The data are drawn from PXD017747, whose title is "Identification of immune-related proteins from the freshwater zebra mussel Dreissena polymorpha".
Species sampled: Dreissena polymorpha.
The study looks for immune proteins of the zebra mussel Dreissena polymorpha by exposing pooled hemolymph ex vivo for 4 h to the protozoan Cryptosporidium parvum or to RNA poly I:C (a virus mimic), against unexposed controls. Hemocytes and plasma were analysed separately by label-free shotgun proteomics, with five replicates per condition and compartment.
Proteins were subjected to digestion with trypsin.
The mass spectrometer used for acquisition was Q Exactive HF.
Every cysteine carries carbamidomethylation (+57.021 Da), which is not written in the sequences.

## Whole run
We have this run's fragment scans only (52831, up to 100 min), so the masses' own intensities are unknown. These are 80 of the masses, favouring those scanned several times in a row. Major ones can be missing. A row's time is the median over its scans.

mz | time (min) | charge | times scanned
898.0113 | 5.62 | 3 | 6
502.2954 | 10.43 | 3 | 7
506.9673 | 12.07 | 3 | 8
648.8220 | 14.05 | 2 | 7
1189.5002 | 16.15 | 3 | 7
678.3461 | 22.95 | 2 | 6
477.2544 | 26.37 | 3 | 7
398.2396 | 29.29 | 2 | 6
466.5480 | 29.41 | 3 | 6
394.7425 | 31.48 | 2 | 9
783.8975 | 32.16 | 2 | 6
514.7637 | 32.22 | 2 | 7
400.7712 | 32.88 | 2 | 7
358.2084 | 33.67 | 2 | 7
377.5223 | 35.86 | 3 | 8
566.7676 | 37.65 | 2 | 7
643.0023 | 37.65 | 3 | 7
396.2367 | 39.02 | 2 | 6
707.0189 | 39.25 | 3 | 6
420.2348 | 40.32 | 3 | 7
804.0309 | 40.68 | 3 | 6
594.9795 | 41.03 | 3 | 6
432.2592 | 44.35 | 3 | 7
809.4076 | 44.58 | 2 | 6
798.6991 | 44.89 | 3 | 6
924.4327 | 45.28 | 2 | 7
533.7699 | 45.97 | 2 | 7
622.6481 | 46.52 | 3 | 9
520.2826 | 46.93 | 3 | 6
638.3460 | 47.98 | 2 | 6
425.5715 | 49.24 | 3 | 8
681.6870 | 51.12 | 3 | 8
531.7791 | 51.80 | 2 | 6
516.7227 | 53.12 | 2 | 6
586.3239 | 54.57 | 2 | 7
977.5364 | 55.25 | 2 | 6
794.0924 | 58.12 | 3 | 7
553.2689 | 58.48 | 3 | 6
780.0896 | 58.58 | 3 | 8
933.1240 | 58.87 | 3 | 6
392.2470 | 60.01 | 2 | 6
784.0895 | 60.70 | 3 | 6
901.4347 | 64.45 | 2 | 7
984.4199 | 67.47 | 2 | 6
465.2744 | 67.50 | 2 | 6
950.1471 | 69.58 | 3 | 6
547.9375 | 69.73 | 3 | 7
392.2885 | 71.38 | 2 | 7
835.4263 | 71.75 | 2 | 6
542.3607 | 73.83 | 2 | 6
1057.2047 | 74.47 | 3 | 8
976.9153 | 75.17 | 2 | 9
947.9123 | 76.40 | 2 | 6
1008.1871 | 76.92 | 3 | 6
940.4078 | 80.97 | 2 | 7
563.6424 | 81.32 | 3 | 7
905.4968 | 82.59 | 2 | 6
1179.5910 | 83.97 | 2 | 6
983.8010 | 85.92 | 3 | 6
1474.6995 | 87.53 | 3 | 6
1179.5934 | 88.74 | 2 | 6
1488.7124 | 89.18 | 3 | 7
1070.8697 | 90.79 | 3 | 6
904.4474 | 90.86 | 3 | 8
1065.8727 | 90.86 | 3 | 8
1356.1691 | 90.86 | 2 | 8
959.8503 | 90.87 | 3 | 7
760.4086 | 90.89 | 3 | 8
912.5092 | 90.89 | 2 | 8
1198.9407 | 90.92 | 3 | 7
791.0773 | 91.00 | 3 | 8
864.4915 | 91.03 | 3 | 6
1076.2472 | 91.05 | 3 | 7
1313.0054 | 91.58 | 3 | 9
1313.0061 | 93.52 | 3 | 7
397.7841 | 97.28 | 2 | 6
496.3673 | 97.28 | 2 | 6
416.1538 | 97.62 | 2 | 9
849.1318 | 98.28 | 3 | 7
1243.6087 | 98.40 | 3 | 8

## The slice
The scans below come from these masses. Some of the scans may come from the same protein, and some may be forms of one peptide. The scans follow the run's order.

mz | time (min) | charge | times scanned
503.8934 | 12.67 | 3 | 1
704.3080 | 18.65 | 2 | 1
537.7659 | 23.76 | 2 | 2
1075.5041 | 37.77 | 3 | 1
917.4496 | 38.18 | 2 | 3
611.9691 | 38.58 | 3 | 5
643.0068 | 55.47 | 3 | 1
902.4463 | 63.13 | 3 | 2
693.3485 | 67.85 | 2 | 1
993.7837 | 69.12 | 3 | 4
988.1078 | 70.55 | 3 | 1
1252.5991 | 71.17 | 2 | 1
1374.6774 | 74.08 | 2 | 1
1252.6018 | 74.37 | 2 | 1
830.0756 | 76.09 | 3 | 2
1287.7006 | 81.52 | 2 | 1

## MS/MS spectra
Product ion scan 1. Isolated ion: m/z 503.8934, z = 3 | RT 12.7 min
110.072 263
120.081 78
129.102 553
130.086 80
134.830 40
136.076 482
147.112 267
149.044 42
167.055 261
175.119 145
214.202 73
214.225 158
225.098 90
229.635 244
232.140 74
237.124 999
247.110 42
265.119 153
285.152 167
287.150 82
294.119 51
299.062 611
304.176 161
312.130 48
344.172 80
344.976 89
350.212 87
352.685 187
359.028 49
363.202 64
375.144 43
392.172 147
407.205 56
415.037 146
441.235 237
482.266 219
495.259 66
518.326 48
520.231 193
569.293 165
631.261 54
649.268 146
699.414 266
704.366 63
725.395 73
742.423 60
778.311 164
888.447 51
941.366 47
Candidate sequences:
1) FRHQYEEQCGR | very strong
From: Mitochondrial fission 1 protein (DPMN_132413, A0A9D4FW26)
Matched peaks:
110.072 263 H immonium
120.081 78 F immonium
129.102 553 none
130.086 80 none
134.830 40 none
136.076 482 Y immonium
147.112 267 none
149.044 42 none
167.055 261 none
175.119 145 y1
214.202 73 none
214.225 158 none
225.098 90 none
229.635 244 none
232.140 74 y2
237.124 999 none
247.110 42 none
265.119 153 none
285.152 167 b4 2+
287.150 82 b2-NH3
294.119 51 none
299.062 611 none
304.176 161 b2
312.130 48 none
344.172 80 none
344.976 89 none
350.212 87 none
352.685 187 none
359.028 49 none
363.202 64 none
375.144 43 y3-NH3
392.172 147 y3
407.205 56 none
415.037 146 none
441.235 237 b3
482.266 219 none
495.259 66 none
518.326 48 none
520.231 193 y4
569.293 165 b4
631.261 54 y5-H2O
649.268 146 y5
699.414 266 none
704.366 63 none
725.395 73 none
742.423 60 none
778.311 164 y6
888.447 51 none
941.366 47 y7

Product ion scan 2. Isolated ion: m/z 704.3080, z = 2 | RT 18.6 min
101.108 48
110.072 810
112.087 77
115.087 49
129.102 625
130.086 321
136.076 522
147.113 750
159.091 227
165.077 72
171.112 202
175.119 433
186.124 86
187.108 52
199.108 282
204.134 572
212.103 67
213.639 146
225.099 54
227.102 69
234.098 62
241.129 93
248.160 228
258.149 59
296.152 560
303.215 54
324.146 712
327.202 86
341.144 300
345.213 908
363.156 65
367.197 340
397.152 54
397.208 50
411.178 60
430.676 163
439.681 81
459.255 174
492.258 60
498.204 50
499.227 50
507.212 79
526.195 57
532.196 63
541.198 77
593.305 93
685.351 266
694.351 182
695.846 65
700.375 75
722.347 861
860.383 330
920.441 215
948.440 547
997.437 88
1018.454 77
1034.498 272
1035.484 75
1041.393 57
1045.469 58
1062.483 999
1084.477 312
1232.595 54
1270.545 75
Candidate sequences:
1) HWSHGDGTYYGK | very strong
From: Uncharacterized protein (DPMN_131114, A0A9D4H414)
Matched peaks:
101.108 48 K immonium
110.072 810 H immonium
112.087 77 none
115.087 49 none
129.102 625 y1-H2O
130.086 321 y1-NH3
136.076 522 Y immonium
147.113 750 y1
159.091 227 W immonium
165.077 72 none
171.112 202 none
175.119 433 none
186.124 86 y2-H2O
187.108 52 y2-NH3
199.108 282 none
204.134 572 y2
212.103 67 none
213.639 146 none
225.099 54 int(SH)
227.102 69 none
234.098 62 none
241.129 93 none
248.160 228 none
258.149 59 none
296.152 560 a2
303.215 54 none
324.146 712 b2
327.202 86 none
341.144 300 none
345.213 908 none
363.156 65 none
367.197 340 y3
397.152 54 none
397.208 50 none
411.178 60 b3
430.676 163 b8-H2O 2+
439.681 81 b8 2+
459.255 174 none
492.258 60 none
498.204 50 none
499.227 50 y9 2+
507.212 79 none
526.195 57 none
532.196 63 none
541.198 77 none
593.305 93 none
685.351 266 none
694.351 182 none
695.846 65 none
700.375 75 none
722.347 861 none
860.383 330 y8
920.441 215 none
948.440 547 none
997.437 88 y9
1018.454 77 none
1034.498 272 none
1035.484 75 none
1041.393 57 none
1045.469 58 none
1062.483 999 none
1084.477 312 y10
1232.595 54 none
1270.545 75 y11
Probable second peptide in the scan: TRYATEPENPTK (2+, m/z 703.85): y2 (248.160) | y3 (345.213) | y4 (459.255) | b4 (492.258) | b5 (593.305) | y6 (685.351) | b6 (722.347) | b8 (948.440) | b9 (1062.483)

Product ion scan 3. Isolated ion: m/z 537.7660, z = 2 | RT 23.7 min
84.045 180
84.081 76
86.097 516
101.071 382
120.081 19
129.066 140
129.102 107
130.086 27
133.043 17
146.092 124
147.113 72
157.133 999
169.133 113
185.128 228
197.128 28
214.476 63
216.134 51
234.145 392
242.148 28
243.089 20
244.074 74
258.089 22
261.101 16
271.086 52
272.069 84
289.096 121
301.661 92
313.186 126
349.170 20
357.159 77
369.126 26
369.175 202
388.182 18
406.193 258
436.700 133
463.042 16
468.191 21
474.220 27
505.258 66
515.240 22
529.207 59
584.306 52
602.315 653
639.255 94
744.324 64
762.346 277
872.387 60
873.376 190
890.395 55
Candidate sequences:
1) AIQCPVGDSK | very strong
From: Uncharacterized protein (DPMN_131114, A0A9D4H414)
Matched peaks:
84.045 180 Q-NH3 immonium
84.081 76 K-NH3 immonium
86.097 516 L/I immonium
101.071 382 Q immonium
120.081 19 none
129.066 140 none
129.102 107 y1-H2O
130.086 27 y1-NH3
133.043 17 C(cam) immonium
146.092 124 none
147.113 72 y1
157.133 999 a2
169.133 113 int(PV-CO)
185.128 228 b2
197.128 28 int(PV)
214.476 63 none
216.134 51 y2-H2O
234.145 392 y2
242.148 28 int(IQ)
243.089 20 none
244.074 74 none
258.089 22 int(CP)
261.101 16 int(QC-CO)
271.086 52 none
272.069 84 none
289.096 121 int(QC)
301.661 92 y6 2+
313.186 126 b3
349.170 20 y3
357.159 77 int(CPV)
369.126 26 none
369.175 202 int(PVGD)
388.182 18 y4-H2O
406.193 258 y4
436.700 133 y8-H2O 2+
463.042 16 none
468.191 21 none
474.220 27 none
505.258 66 y5
515.240 22 none
529.207 59 none
584.306 52 y6-H2O
602.315 653 y6
639.255 94 none
744.324 64 none
762.346 277 y7
872.387 60 y8-H2O
873.376 190 y8-NH3
890.395 55 y8

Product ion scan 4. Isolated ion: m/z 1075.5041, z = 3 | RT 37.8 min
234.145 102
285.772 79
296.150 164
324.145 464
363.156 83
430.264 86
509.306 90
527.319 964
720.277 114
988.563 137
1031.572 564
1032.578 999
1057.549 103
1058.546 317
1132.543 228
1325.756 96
Candidate sequences:
1) HWSHGDGTYYGKGEGGACSLNPHGGLPPVSK selected as M+2 | weak
From: Uncharacterized protein (DPMN_131114, A0A9D4H414), if the peptide is right
Matched peaks:
234.145 102 y2
285.772 79 none
296.150 164 a2
324.145 464 b2
363.156 83 none
430.264 86 y4
509.306 90 y5-H2O
527.319 964 y5
720.277 114 b6
988.563 137 y10
1031.572 564 none
1032.578 999 none
1057.549 103 none
1058.546 317 none
1132.543 228 none
1325.756 96 none

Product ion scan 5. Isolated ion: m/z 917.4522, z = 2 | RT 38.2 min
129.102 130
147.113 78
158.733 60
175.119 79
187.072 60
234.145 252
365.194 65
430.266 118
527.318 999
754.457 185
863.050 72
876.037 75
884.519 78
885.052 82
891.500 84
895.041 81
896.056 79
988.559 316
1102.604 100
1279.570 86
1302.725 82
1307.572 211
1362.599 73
Candidate sequences:
1) GEGGACSLNPHGGLPPVSK | very strong
From: Uncharacterized protein (DPMN_131114, A0A9D4H414)
Matched peaks:
129.102 130 y1-H2O
147.113 78 y1
158.733 60 none
175.119 79 none
187.072 60 b2
234.145 252 y2
365.194 65 int(HGGL)
430.266 118 y4
527.318 999 y5
754.457 185 y8
863.050 72 none
876.037 75 none
884.519 78 none
885.052 82 none
891.500 84 y9
895.041 81 none
896.056 79 none
988.559 316 y10
1102.604 100 y11
1279.570 86 none
1302.725 82 y13
1307.572 211 b14
1362.599 73 none

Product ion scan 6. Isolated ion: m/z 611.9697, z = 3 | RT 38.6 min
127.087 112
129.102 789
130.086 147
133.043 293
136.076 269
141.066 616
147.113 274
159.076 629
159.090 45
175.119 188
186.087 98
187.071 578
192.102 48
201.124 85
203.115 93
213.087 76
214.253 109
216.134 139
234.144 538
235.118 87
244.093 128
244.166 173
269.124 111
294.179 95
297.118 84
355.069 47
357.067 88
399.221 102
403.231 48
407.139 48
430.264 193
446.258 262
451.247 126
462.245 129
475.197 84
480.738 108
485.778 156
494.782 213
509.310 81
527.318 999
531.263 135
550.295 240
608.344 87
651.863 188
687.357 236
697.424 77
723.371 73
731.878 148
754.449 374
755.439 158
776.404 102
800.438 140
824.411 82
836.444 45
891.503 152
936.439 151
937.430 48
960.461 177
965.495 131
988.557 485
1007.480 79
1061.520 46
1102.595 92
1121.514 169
Same neutral mass as scan 5, at another charge and at about the same time. Recurring here: scan 5's y1, y2, y4, y5, y8, y9, y10 and y11.
Candidate sequences:
1) GEGGACSLNPHGGLPPVSK | very strong
From: Uncharacterized protein (DPMN_131114, A0A9D4H414)
Matched peaks:
127.087 112 none
129.102 789 y1-H2O
130.086 147 y1-NH3
133.043 293 C(cam) immonium
136.076 269 none
141.066 616 none
147.113 274 y1
159.076 629 a2
159.090 45 none
175.119 188 none
186.087 98 int(GGA)
187.071 578 b2
192.102 48 none
201.124 85 int(SL)
203.115 93 none
213.087 76 none
214.253 109 none
216.134 139 y2-H2O
234.144 538 y2
235.118 87 int(PH)
244.093 128 b3
244.166 173 none
269.124 111 none
294.179 95 int(PPV)
297.118 84 none
355.069 47 none
357.067 88 none
399.221 102 none
403.231 48 none
407.139 48 none
430.264 193 y4
446.258 262 y9 2+
451.247 126 none
462.245 129 int(LNPH)
475.197 84 int(CSLN)
480.738 108 none
485.778 156 y10-H2O 2+
494.782 213 y10 2+
509.310 81 y5-H2O
527.318 999 y5
531.263 135 none
550.295 240 none
608.344 87 y12 2+
651.863 188 y13 2+
687.357 236 none
697.424 77 y7
723.371 73 y14-NH3 2+
731.878 148 y14 2+
754.449 374 y8
755.439 158 none
776.404 102 none
800.438 140 none
824.411 82 y17 2+
836.444 45 none
891.503 152 y9
936.439 151 none
937.430 48 none
960.461 177 none
965.495 131 none
988.557 485 y10
1007.480 79 none
1061.520 46 none
1102.595 92 y11
1121.514 169 none

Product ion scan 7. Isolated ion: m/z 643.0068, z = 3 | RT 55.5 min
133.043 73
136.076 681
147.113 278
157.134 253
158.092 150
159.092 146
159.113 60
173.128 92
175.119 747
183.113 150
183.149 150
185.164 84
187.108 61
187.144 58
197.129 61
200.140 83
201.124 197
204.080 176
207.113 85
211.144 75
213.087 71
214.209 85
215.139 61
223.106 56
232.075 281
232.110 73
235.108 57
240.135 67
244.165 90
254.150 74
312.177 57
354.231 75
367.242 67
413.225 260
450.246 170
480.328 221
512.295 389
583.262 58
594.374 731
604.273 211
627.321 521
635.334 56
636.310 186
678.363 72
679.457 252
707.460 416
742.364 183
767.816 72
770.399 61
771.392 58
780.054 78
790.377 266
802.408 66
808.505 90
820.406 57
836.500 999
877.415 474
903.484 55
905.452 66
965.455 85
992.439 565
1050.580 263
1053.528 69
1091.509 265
Candidate sequences:
1) RPLINLEVDSYDVTHR | very strong
From: Caspase-3 (DPMN_103598, A0A9D4H690)
Matched peaks:
133.043 73 none
136.076 681 Y immonium
147.113 278 none
157.134 253 none
158.092 150 y1-NH3
159.092 146 none
159.113 60 none
173.128 92 int(VT-CO)
175.119 747 y1
183.113 150 int(VT-H2O)
183.149 150 int(PL-CO)
185.164 84 none
187.108 61 none
187.144 58 none
197.129 61 none
200.140 83 none
201.124 197 int(VT)
204.080 176 none
207.113 85 y3 2+
211.144 75 int(PL)
213.087 71 none
214.209 85 none
215.139 61 none
223.106 56 none
232.075 281 none
232.110 73 none
235.108 57 none
240.135 67 none
244.165 90 none
254.150 74 none
312.177 57 y2
354.231 75 b6 2+
367.242 67 b3
413.225 260 y3
450.246 170 none
480.328 221 b4
512.295 389 y4
583.262 58 none
594.374 731 b5
604.273 211 none
627.321 521 y5
635.334 56 none
636.310 186 none
678.363 72 none
679.457 252 a6
707.460 416 b6
742.364 183 none
767.816 72 none
770.399 61 none
771.392 58 none
780.054 78 none
790.377 266 y6
802.408 66 none
808.505 90 a7
820.406 57 none
836.500 999 b7
877.415 474 y7
903.484 55 none
905.452 66 none
965.455 85 none
992.439 565 y8
1050.580 263 b9
1053.528 69 none
1091.509 265 y9

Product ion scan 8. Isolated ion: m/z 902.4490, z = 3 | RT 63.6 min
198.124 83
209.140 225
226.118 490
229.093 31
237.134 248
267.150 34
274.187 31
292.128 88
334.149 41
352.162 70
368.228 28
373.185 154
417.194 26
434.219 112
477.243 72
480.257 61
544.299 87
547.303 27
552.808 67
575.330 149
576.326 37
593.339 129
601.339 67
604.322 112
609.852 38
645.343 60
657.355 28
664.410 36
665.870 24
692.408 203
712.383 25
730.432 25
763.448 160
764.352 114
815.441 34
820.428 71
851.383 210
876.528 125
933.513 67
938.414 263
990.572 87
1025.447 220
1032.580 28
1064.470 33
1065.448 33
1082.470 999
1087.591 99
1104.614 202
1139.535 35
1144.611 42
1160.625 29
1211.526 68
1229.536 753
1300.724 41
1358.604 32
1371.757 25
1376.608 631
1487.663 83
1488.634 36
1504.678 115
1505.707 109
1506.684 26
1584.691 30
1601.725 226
Candidate sequences:
1) HVDKLVALNNPQFFGSSSCGLCVR | very strong
From: Uncharacterized protein (DPMN_131114, A0A9D4H414)
Matched peaks:
198.124 83 int(PQ-CO)
209.140 225 a2
226.118 490 int(PQ)
229.093 31 int(NN)
237.134 248 b2
267.150 34 none
274.187 31 y2
292.128 88 int(FGS)
334.149 41 b3-H2O
352.162 70 b3
368.228 28 none
373.185 154 int(PQF)
417.194 26 y3-NH3
434.219 112 y3
477.243 72 none
480.257 61 b4
544.299 87 b10-NH3 2+
547.303 27 y4
552.808 67 b10 2+
575.330 149 b5-H2O
576.326 37 none
593.339 129 b5
601.339 67 b11 2+
604.322 112 y5
609.852 38 none
645.343 60 none
657.355 28 none
664.410 36 a6
665.870 24 none
692.408 203 b6
712.383 25 none
730.432 25 none
763.448 160 b7
764.352 114 y6
815.441 34 none
820.428 71 none
851.383 210 y7
876.528 125 b8
933.513 67 none
938.414 263 y8
990.572 87 b9
1025.447 220 y9
1032.580 28 none
1064.470 33 y10-H2O
1065.448 33 y10-NH3
1082.470 999 y10
1087.591 99 b10-NH3
1104.614 202 b10
1139.535 35 none
1144.611 42 none
1160.625 29 none
1211.526 68 y11-H2O
1229.536 753 y11
1300.724 41 none
1358.604 32 y12-H2O
1371.757 25 none
1376.608 631 y12
1487.663 83 none
1488.634 36 none
1504.678 115 y13
1505.707 109 none
1506.684 26 none
1584.691 30 y14-NH3
1601.725 226 y14

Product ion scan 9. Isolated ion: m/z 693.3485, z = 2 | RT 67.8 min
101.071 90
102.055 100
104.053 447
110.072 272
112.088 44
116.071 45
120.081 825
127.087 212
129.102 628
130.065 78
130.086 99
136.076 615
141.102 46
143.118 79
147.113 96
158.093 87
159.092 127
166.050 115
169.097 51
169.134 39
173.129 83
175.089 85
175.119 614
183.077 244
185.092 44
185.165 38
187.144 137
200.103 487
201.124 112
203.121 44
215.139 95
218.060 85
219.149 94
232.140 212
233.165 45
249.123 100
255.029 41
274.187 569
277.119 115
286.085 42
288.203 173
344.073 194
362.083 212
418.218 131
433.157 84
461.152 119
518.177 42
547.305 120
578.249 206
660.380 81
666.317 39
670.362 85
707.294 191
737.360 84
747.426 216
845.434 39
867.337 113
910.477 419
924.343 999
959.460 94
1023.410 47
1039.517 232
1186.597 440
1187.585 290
Candidate sequences:
1) AQFEYSICLVR | very strong
From: Mitochondrial fission 1 protein (DPMN_132413, A0A9D4FW26)
Matched peaks:
101.071 90 Q immonium
102.055 100 E immonium
104.053 447 none
110.072 272 none
112.088 44 R-NH3 immonium
116.071 45 none
120.081 825 F immonium
127.087 212 none
129.102 628 none
130.065 78 none
130.086 99 none
136.076 615 Y immonium
141.102 46 none
143.118 79 none
147.113 96 none
158.093 87 y1-NH3
159.092 127 none
166.050 115 none
169.097 51 none
169.134 39 none
173.129 83 int(SI-CO)
175.089 85 none
175.119 614 y1
183.077 244 b2-NH3
185.092 44 none
185.165 38 none
187.144 137 none
200.103 487 b2
201.124 112 int(SI)
203.121 44 none
215.139 95 none
218.060 85 none
219.149 94 none
232.140 212 none
233.165 45 none
249.123 100 int(FE-CO)
255.029 41 none
274.187 569 y2
277.119 115 int(FE)
286.085 42 none
288.203 173 none
344.073 194 none
362.083 212 none
418.218 131 none
433.157 84 none
461.152 119 none
518.177 42 none
547.305 120 y4
578.249 206 none
660.380 81 y5
666.317 39 none
670.362 85 none
707.294 191 none
737.360 84 none
747.426 216 y6
845.434 39 none
867.337 113 none
910.477 419 y7
924.343 999 none
959.460 94 none
1023.410 47 none
1039.517 232 y8
1186.597 440 y9
1187.585 290 none

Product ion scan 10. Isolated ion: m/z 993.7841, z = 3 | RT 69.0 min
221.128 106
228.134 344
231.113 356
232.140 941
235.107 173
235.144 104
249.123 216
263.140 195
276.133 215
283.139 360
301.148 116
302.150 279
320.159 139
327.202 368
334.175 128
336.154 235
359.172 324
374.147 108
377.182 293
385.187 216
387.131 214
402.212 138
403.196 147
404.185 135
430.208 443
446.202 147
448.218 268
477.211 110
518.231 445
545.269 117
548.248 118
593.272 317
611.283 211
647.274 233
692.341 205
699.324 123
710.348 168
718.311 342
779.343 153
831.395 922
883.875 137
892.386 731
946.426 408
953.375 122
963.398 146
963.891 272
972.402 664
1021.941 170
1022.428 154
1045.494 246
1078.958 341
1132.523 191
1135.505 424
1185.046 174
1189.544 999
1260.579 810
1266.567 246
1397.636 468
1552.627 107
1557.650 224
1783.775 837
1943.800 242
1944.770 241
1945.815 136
Candidate sequences:
1) GAFTAYVINVCPECHAGSVDLAENGDGR | very strong
From: Uncharacterized protein (DPMN_131114, A0A9D4H414)
Matched peaks:
221.128 106 int(FT-CO)
228.134 344 int(IN)
231.113 356 int(FT-H2O)
232.140 941 y2
235.107 173 int(AY)
235.144 104 int(YV-CO)
249.123 216 int(FT)
263.140 195 int(YV)
276.133 215 b3
283.139 360 none
301.148 116 none
302.150 279 int(AFT-H2O)
320.159 139 int(AFT)
327.202 368 int(VIN)
334.175 128 int(AYV)
336.154 235 int(TAY)
359.172 324 b4-H2O
374.147 108 int(NVC)
377.182 293 b4
385.187 216 none
387.131 214 int(CPE)
402.212 138 none
403.196 147 none
404.185 135 y4
430.208 443 b5-H2O
446.202 147 none
448.218 268 b5
477.211 110 none
518.231 445 y5
545.269 117 none
548.248 118 none
593.272 317 b6-H2O
611.283 211 b6
647.274 233 y6
692.341 205 b7-H2O
699.324 123 y14 2+
710.348 168 b7
718.311 342 y7
779.343 153 y15 2+
831.395 922 y8
883.875 137 y17-NH3 2+
892.386 731 y17 2+
946.426 408 y9
953.375 122 none
963.398 146 y18-H2O 2+
963.891 272 y18-NH3 2+
972.402 664 y18 2+
1021.941 170 y19 2+
1022.428 154 none
1045.494 246 y10
1078.958 341 y20 2+
1132.523 191 y11
1135.505 424 y21 2+
1185.046 174 y22 2+
1189.544 999 y12
1260.579 810 y13
1266.567 246 y23 2+
1397.636 468 y14
1552.627 107 none
1557.650 224 none
1783.775 837 y17
1943.800 242 y18
1944.770 241 none
1945.815 136 none

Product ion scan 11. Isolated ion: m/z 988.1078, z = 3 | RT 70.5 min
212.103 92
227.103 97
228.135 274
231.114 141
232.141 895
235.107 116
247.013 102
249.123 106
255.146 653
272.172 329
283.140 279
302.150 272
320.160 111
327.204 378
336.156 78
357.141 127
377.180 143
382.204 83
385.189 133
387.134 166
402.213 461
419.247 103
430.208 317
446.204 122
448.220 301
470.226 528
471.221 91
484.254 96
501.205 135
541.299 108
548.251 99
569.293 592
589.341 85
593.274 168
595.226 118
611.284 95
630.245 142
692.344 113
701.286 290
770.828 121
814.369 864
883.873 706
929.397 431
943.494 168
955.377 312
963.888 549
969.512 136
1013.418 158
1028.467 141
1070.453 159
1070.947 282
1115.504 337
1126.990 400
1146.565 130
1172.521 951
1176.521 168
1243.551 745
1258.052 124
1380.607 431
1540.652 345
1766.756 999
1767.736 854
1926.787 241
Against scan 10, this peptide measures about 17.03 Da lighter. Shared peaks include that scan's b4, b5, b6 and y2. Shifted by that mass: that scan's y5 to 501.205, y6 to 630.245, y7 to 701.286, y8 to 814.369, y9 to 929.397.
Candidate sequences:
1) GAFTAYVINVCPECHAGSVDLAEN(-nh3)GDGR | moderate
From: Uncharacterized protein (DPMN_131114, A0A9D4H414), if the peptide is right
Matched peaks:
212.103 92 none
227.103 97 int(PE)
228.135 274 int(IN)
231.114 141 int(FT-H2O)
232.141 895 y2
235.107 116 int(AY)
247.013 102 none
249.123 106 int(FT)
255.146 653 none
272.172 329 none
283.140 279 none
302.150 272 int(AFT-H2O)
320.160 111 int(AFT)
327.204 378 int(VIN)
336.156 78 int(TAY)
357.141 127 none
377.180 143 b4
382.204 83 none
385.189 133 none
387.134 166 int(CPE)
402.213 461 none
419.247 103 none
430.208 317 b5-H2O
446.204 122 none
448.220 301 b5
470.226 528 none
471.221 91 none
484.254 96 none
501.205 135 y5
541.299 108 none
548.251 99 none
569.293 592 none
589.341 85 none
593.274 168 b6-H2O
595.226 118 int(PECHA)
611.284 95 b6
630.245 142 y6
692.344 113 b7-H2O
701.286 290 y7
770.828 121 y15 2+
814.369 864 y8
883.873 706 y17 2+
929.397 431 y9
943.494 168 none
955.377 312 y18-NH3 2+
963.888 549 y18 2+
969.512 136 none
1013.418 158 y19 2+
1028.467 141 y10
1070.453 159 y20 2+
1070.947 282 y20 2+ iso1
1115.504 337 y11
1126.990 400 y21 2+
1146.565 130 none
1172.521 951 y12
1176.521 168 y22 2+
1243.551 745 y13
1258.052 124 y23 2+
1380.607 431 y14
1540.652 345 y15
1766.756 999 y17
1767.736 854 none
1926.787 241 y18

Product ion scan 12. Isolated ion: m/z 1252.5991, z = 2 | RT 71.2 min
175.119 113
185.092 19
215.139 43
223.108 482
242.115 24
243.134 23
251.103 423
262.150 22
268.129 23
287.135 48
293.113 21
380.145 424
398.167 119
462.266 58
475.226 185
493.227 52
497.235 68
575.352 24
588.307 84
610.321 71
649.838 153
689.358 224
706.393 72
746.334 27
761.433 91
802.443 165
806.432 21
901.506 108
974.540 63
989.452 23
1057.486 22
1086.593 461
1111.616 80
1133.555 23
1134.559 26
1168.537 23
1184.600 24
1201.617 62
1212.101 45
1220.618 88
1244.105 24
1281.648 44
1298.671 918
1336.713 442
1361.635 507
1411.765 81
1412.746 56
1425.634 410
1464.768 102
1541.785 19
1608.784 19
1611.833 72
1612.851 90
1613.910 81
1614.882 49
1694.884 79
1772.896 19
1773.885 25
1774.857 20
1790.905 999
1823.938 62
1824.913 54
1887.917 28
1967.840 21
Candidate sequences:
1) MPSTTVEM(ox)FQPQHNVWLSLSR | strong
From: Uncharacterized protein (DPMN_131114, A0A9D4H414)
Matched peaks:
175.119 113 y1
185.092 19 none
215.139 43 none
223.108 482 none
242.115 24 none
243.134 23 none
251.103 423 none
262.150 22 y2
268.129 23 none
287.135 48 none
293.113 21 none
380.145 424 none
398.167 119 none
462.266 58 y4
475.226 185 none
493.227 52 none
497.235 68 none
575.352 24 y5
588.307 84 none
610.321 71 none
649.838 153 none
689.358 224 none
706.393 72 none
746.334 27 b7
761.433 91 y6
802.443 165 none
806.432 21 y13 2+
901.506 108 none
974.540 63 y8
989.452 23 none
1057.486 22 none
1086.593 461 none
1111.616 80 y9
1133.555 23 none
1134.559 26 none
1168.537 23 none
1184.600 24 none
1201.617 62 none
1212.101 45 none
1220.618 88 none
1244.105 24 parent-NH3 2+
1281.648 44 none
1298.671 918 none
1336.713 442 y11
1361.635 507 none
1411.765 81 none
1412.746 56 none
1425.634 410 none
1464.768 102 y12
1541.785 19 none
1608.784 19 none
1611.833 72 y13
1612.851 90 none
1613.910 81 none
1614.882 49 none
1694.884 79 y14-CH4SO
1772.896 19 none
1773.885 25 none
1774.857 20 none
1790.905 999 none
1823.938 62 none
1824.913 54 none
1887.917 28 y15
1967.840 21 none

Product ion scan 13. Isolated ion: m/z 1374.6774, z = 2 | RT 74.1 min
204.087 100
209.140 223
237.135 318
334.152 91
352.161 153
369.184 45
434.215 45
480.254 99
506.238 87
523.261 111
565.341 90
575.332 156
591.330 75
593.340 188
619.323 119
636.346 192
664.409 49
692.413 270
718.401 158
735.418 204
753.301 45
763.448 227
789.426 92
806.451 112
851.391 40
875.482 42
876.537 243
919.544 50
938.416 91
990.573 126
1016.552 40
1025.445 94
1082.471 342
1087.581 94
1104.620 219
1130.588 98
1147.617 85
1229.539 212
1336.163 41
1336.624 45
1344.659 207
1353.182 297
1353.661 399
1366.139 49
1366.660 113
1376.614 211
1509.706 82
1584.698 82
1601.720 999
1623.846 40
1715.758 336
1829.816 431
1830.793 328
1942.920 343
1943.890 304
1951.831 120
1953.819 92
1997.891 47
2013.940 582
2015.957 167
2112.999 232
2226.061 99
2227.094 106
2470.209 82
Relative to scan 8, the neutral mass is about 43.02 Da heavier. Shared peaks include that scan's y3, y7, y8, y9, y10, y11, y12 and y14. Shifted by that mass: scan 8's b4 to 523.261, b5 to 636.346, b6 to 735.418, b7 to 806.451, b8 to 919.544.
Candidate sequences:
1) HVDK(carb)LVALNNPQFFGSSSCGLCVR | strong
From: Uncharacterized protein (DPMN_131114, A0A9D4H414)
Matched peaks:
204.087 100 none
209.140 223 a2
237.135 318 b2
334.152 91 b3-H2O
352.161 153 b3
369.184 45 none
434.215 45 y3
480.254 99 none
506.238 87 b4-NH3
523.261 111 b4
565.341 90 none
575.332 156 none
591.330 75 none
593.340 188 none
619.323 119 b5-NH3
636.346 192 b5
664.409 49 none
692.413 270 none
718.401 158 b6-NH3
735.418 204 b6
753.301 45 none
763.448 227 none
789.426 92 b7-NH3
806.451 112 b7
851.391 40 y7
875.482 42 none
876.537 243 none
919.544 50 b8
938.416 91 y8
990.573 126 none
1016.552 40 b9-NH3
1025.445 94 y9
1082.471 342 y10
1087.581 94 none
1104.620 219 none
1130.588 98 b10-NH3
1147.617 85 b10
1229.539 212 y11
1336.163 41 none
1336.624 45 none
1344.659 207 none
1353.182 297 none
1353.661 399 none
1366.139 49 parent-NH3 2+
1366.660 113 none
1376.614 211 y12
1509.706 82 none
1584.698 82 y14-NH3
1601.720 999 y14
1623.846 40 none
1715.758 336 y15
1829.816 431 y16
1830.793 328 none
1942.920 343 y17
1943.890 304 none
1951.831 120 none
1953.819 92 none
1997.891 47 none
2013.940 582 y18
2015.957 167 none
2112.999 232 y19
2226.061 99 y20
2227.094 106 none
2470.209 82 none

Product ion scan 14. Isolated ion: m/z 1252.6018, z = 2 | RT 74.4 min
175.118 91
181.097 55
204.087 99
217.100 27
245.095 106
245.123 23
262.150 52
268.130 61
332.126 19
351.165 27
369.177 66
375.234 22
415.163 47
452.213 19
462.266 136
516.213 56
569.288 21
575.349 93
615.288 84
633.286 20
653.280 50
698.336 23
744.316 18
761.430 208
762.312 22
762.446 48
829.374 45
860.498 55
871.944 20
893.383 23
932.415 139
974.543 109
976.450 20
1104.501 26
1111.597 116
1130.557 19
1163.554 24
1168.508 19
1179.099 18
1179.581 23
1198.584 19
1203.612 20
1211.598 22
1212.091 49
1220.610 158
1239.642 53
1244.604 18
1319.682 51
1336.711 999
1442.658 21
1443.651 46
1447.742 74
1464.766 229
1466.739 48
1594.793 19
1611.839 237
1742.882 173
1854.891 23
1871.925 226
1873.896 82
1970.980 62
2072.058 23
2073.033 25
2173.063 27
Same precursor as scan 12, but 3 min later. A modification may sit on another residue here, which would move the fragments between the two sites. The peaks in common include that scan's y4, y5, y6, y8, y9, y11, y12 and y13.
Candidate sequences:
1) M(ox)PSTTVEMFQPQHNVWLSLSR | very strong
From: Uncharacterized protein (DPMN_131114, A0A9D4H414)
Matched peaks:
175.118 91 y1
181.097 55 b2-CH4SO
204.087 99 none
217.100 27 a2
245.095 106 b2
245.123 23 y2-NH3
262.150 52 y2
268.130 61 b3-CH4SO
332.126 19 b3
351.165 27 none
369.177 66 b4-CH4SO
375.234 22 y3
415.163 47 b4-H2O
452.213 19 none
462.266 136 y4
516.213 56 b5-H2O
569.288 21 b6-CH4SO
575.349 93 y5
615.288 84 b6-H2O
633.286 20 b6
653.280 50 none
698.336 23 b7-CH4SO
744.316 18 b7-H2O
761.430 208 y6
762.312 22 none
762.446 48 none
829.374 45 b8-CH4SO
860.498 55 y7
871.944 20 y14 2+
893.383 23 b8
932.415 139 none
974.543 109 y8
976.450 20 none
1104.501 26 b10-CH4SO
1111.597 116 y9
1130.557 19 y19 2+
1163.554 24 none
1168.508 19 b10
1179.099 18 y20 2+
1179.581 23 none
1198.584 19 none
1203.612 20 none
1211.598 22 none
1212.091 49 none
1220.610 158 parent-CH4SO 2+
1239.642 53 y10
1244.604 18 none
1319.682 51 y11-NH3
1336.711 999 y11
1442.658 21 none
1443.651 46 none
1447.742 74 y12-NH3
1464.766 229 y12
1466.739 48 none
1594.793 19 y13-NH3
1611.839 237 y13
1742.882 173 y14
1854.891 23 y15-NH3
1871.925 226 y15
1873.896 82 none
1970.980 62 y16
2072.058 23 y17
2073.033 25 none
2173.063 27 y18

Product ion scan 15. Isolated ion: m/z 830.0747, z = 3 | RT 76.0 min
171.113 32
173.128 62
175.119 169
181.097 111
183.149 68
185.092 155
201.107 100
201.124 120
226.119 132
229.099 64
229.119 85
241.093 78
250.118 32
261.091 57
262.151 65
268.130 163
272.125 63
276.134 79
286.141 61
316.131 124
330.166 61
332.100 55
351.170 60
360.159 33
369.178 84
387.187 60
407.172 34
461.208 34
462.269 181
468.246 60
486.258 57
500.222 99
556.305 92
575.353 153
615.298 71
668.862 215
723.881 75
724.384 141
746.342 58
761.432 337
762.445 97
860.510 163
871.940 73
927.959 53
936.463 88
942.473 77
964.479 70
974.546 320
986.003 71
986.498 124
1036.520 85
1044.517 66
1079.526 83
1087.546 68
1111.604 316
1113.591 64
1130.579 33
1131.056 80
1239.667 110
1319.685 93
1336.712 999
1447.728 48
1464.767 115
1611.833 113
Relative to scan 12, this peptide measures about 15.98 Da lighter. Shared peaks include that scan's y4, y5, y6, y8, y9, y11, y12 and y13.
Candidate sequences:
1) MPSTTVEMFQPQHNVWLSLSR | very strong
From: Uncharacterized protein (DPMN_131114, A0A9D4H414)
Matched peaks:
171.113 32 none
173.128 62 int(TV-CO)
175.119 169 y1
181.097 111 none
183.149 68 none
185.092 155 int(PS)
201.107 100 a2
201.124 120 int(TV)
226.119 132 int(QP)
229.099 64 b2
229.119 85 int(VE)
241.093 78 none
250.118 32 none
261.091 57 int(EM)
262.151 65 y2
268.130 163 int(PST-H2O)
272.125 63 none
276.134 79 int(FQ)
286.141 61 int(PST)
316.131 124 b3
330.166 61 int(TVE)
332.100 55 none
351.170 60 none
360.159 33 int(VEM)
369.178 84 none
387.187 60 int(PSTT)
407.172 34 int(MFQ)
461.208 34 int(TVEM)
462.269 181 y4
468.246 60 none
486.258 57 int(PSTTV)
500.222 99 b5-H2O
556.305 92 y9 2+
575.353 153 y5
615.298 71 int(PSTTVE)
668.862 215 y11 2+
723.881 75 y12-H2O 2+
724.384 141 y12-NH3 2+
746.342 58 b7
761.432 337 y6
762.445 97 none
860.510 163 y7
871.940 73 y14 2+
927.959 53 y15-NH3 2+
936.463 88 y15 2+
942.473 77 none
964.479 70 none
974.546 320 y8
986.003 71 y16 2+
986.498 124 y16 2+ iso1
1036.520 85 y17 2+
1044.517 66 none
1079.526 83 none
1087.546 68 none
1111.604 316 y9
1113.591 64 none
1130.579 33 y19 2+
1131.056 80 none
1239.667 110 y10
1319.685 93 y11-NH3
1336.712 999 y11
1447.728 48 y12-NH3
1464.767 115 y12
1611.833 113 y13

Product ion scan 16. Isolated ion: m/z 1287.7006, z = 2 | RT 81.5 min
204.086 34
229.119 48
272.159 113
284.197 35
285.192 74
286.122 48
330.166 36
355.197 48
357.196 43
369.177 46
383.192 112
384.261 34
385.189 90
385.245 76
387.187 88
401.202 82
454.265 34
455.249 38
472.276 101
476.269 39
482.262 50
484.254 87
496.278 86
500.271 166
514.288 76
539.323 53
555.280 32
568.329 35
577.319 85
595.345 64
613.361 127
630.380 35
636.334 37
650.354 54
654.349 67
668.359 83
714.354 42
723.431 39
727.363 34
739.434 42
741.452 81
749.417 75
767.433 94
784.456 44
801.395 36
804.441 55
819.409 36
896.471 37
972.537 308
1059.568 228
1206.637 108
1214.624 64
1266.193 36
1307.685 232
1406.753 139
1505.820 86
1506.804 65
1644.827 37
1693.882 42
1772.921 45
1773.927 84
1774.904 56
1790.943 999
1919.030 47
Candidate sequences: unidentified

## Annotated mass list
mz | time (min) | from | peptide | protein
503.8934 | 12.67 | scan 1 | FRHQYEEQCGR | Mitochondrial fission 1 protein (A0A9D4FW26)
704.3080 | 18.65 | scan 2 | HWSHGDGTYYGK | Uncharacterized protein (A0A9D4H414)
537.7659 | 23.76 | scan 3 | AIQCPVGDSK | Uncharacterized protein (A0A9D4H414)
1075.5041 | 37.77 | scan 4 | HWSHGDGTYYGKGEGGACSLNPHGGLPPVSK selected as M+2 (uncertain) | Uncharacterized protein (A0A9D4H414), if the peptide is right
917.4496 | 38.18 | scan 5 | GEGGACSLNPHGGLPPVSK | Uncharacterized protein (A0A9D4H414)
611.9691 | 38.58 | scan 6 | GEGGACSLNPHGGLPPVSK | Uncharacterized protein (A0A9D4H414)
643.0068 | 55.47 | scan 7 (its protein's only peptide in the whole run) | RPLINLEVDSYDVTHR | Caspase-3 (A0A9D4H690) (rests on one peptide)
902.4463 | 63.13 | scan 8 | HVDKLVALNNPQFFGSSSCGLCVR | Uncharacterized protein (A0A9D4H414)
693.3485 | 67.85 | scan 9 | AQFEYSICLVR | Mitochondrial fission 1 protein (A0A9D4FW26)
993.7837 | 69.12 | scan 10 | GAFTAYVINVCPECHAGSVDLAENGDGR | Uncharacterized protein (A0A9D4H414)
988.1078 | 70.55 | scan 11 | GAFTAYVINVCPECHAGSVDLAEN(-nh3)GDGR (uncertain) | Uncharacterized protein (A0A9D4H414), if the peptide is right
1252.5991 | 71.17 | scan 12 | MPSTTVEM(ox)FQPQHNVWLSLSR | Uncharacterized protein (A0A9D4H414)
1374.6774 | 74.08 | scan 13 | HVDK(carb)LVALNNPQFFGSSSCGLCVR | Uncharacterized protein (A0A9D4H414)
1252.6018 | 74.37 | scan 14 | M(ox)PSTTVEMFQPQHNVWLSLSR | Uncharacterized protein (A0A9D4H414)
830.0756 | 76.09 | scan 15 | MPSTTVEMFQPQHNVWLSLSR | Uncharacterized protein (A0A9D4H414)
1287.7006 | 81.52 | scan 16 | no label | -

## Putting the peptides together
- Scans 1 and 9: 2 peptides of Mitochondrial fission 1 protein (DPMN_132413, A0A9D4FW26). These scans cover residues 17-27 and 34-44 of its 150 residues.
- Scans 2, 3, 5, 6, 8, 10, 12, 13, 14 and 15: 6 peptides of Uncharacterized protein (DPMN_131114, A0A9D4H414). These scans cover residues 30-84, 99-126, 133-142 and 164-184 of its 248 residues. Scans 4 and 11 may belong here too.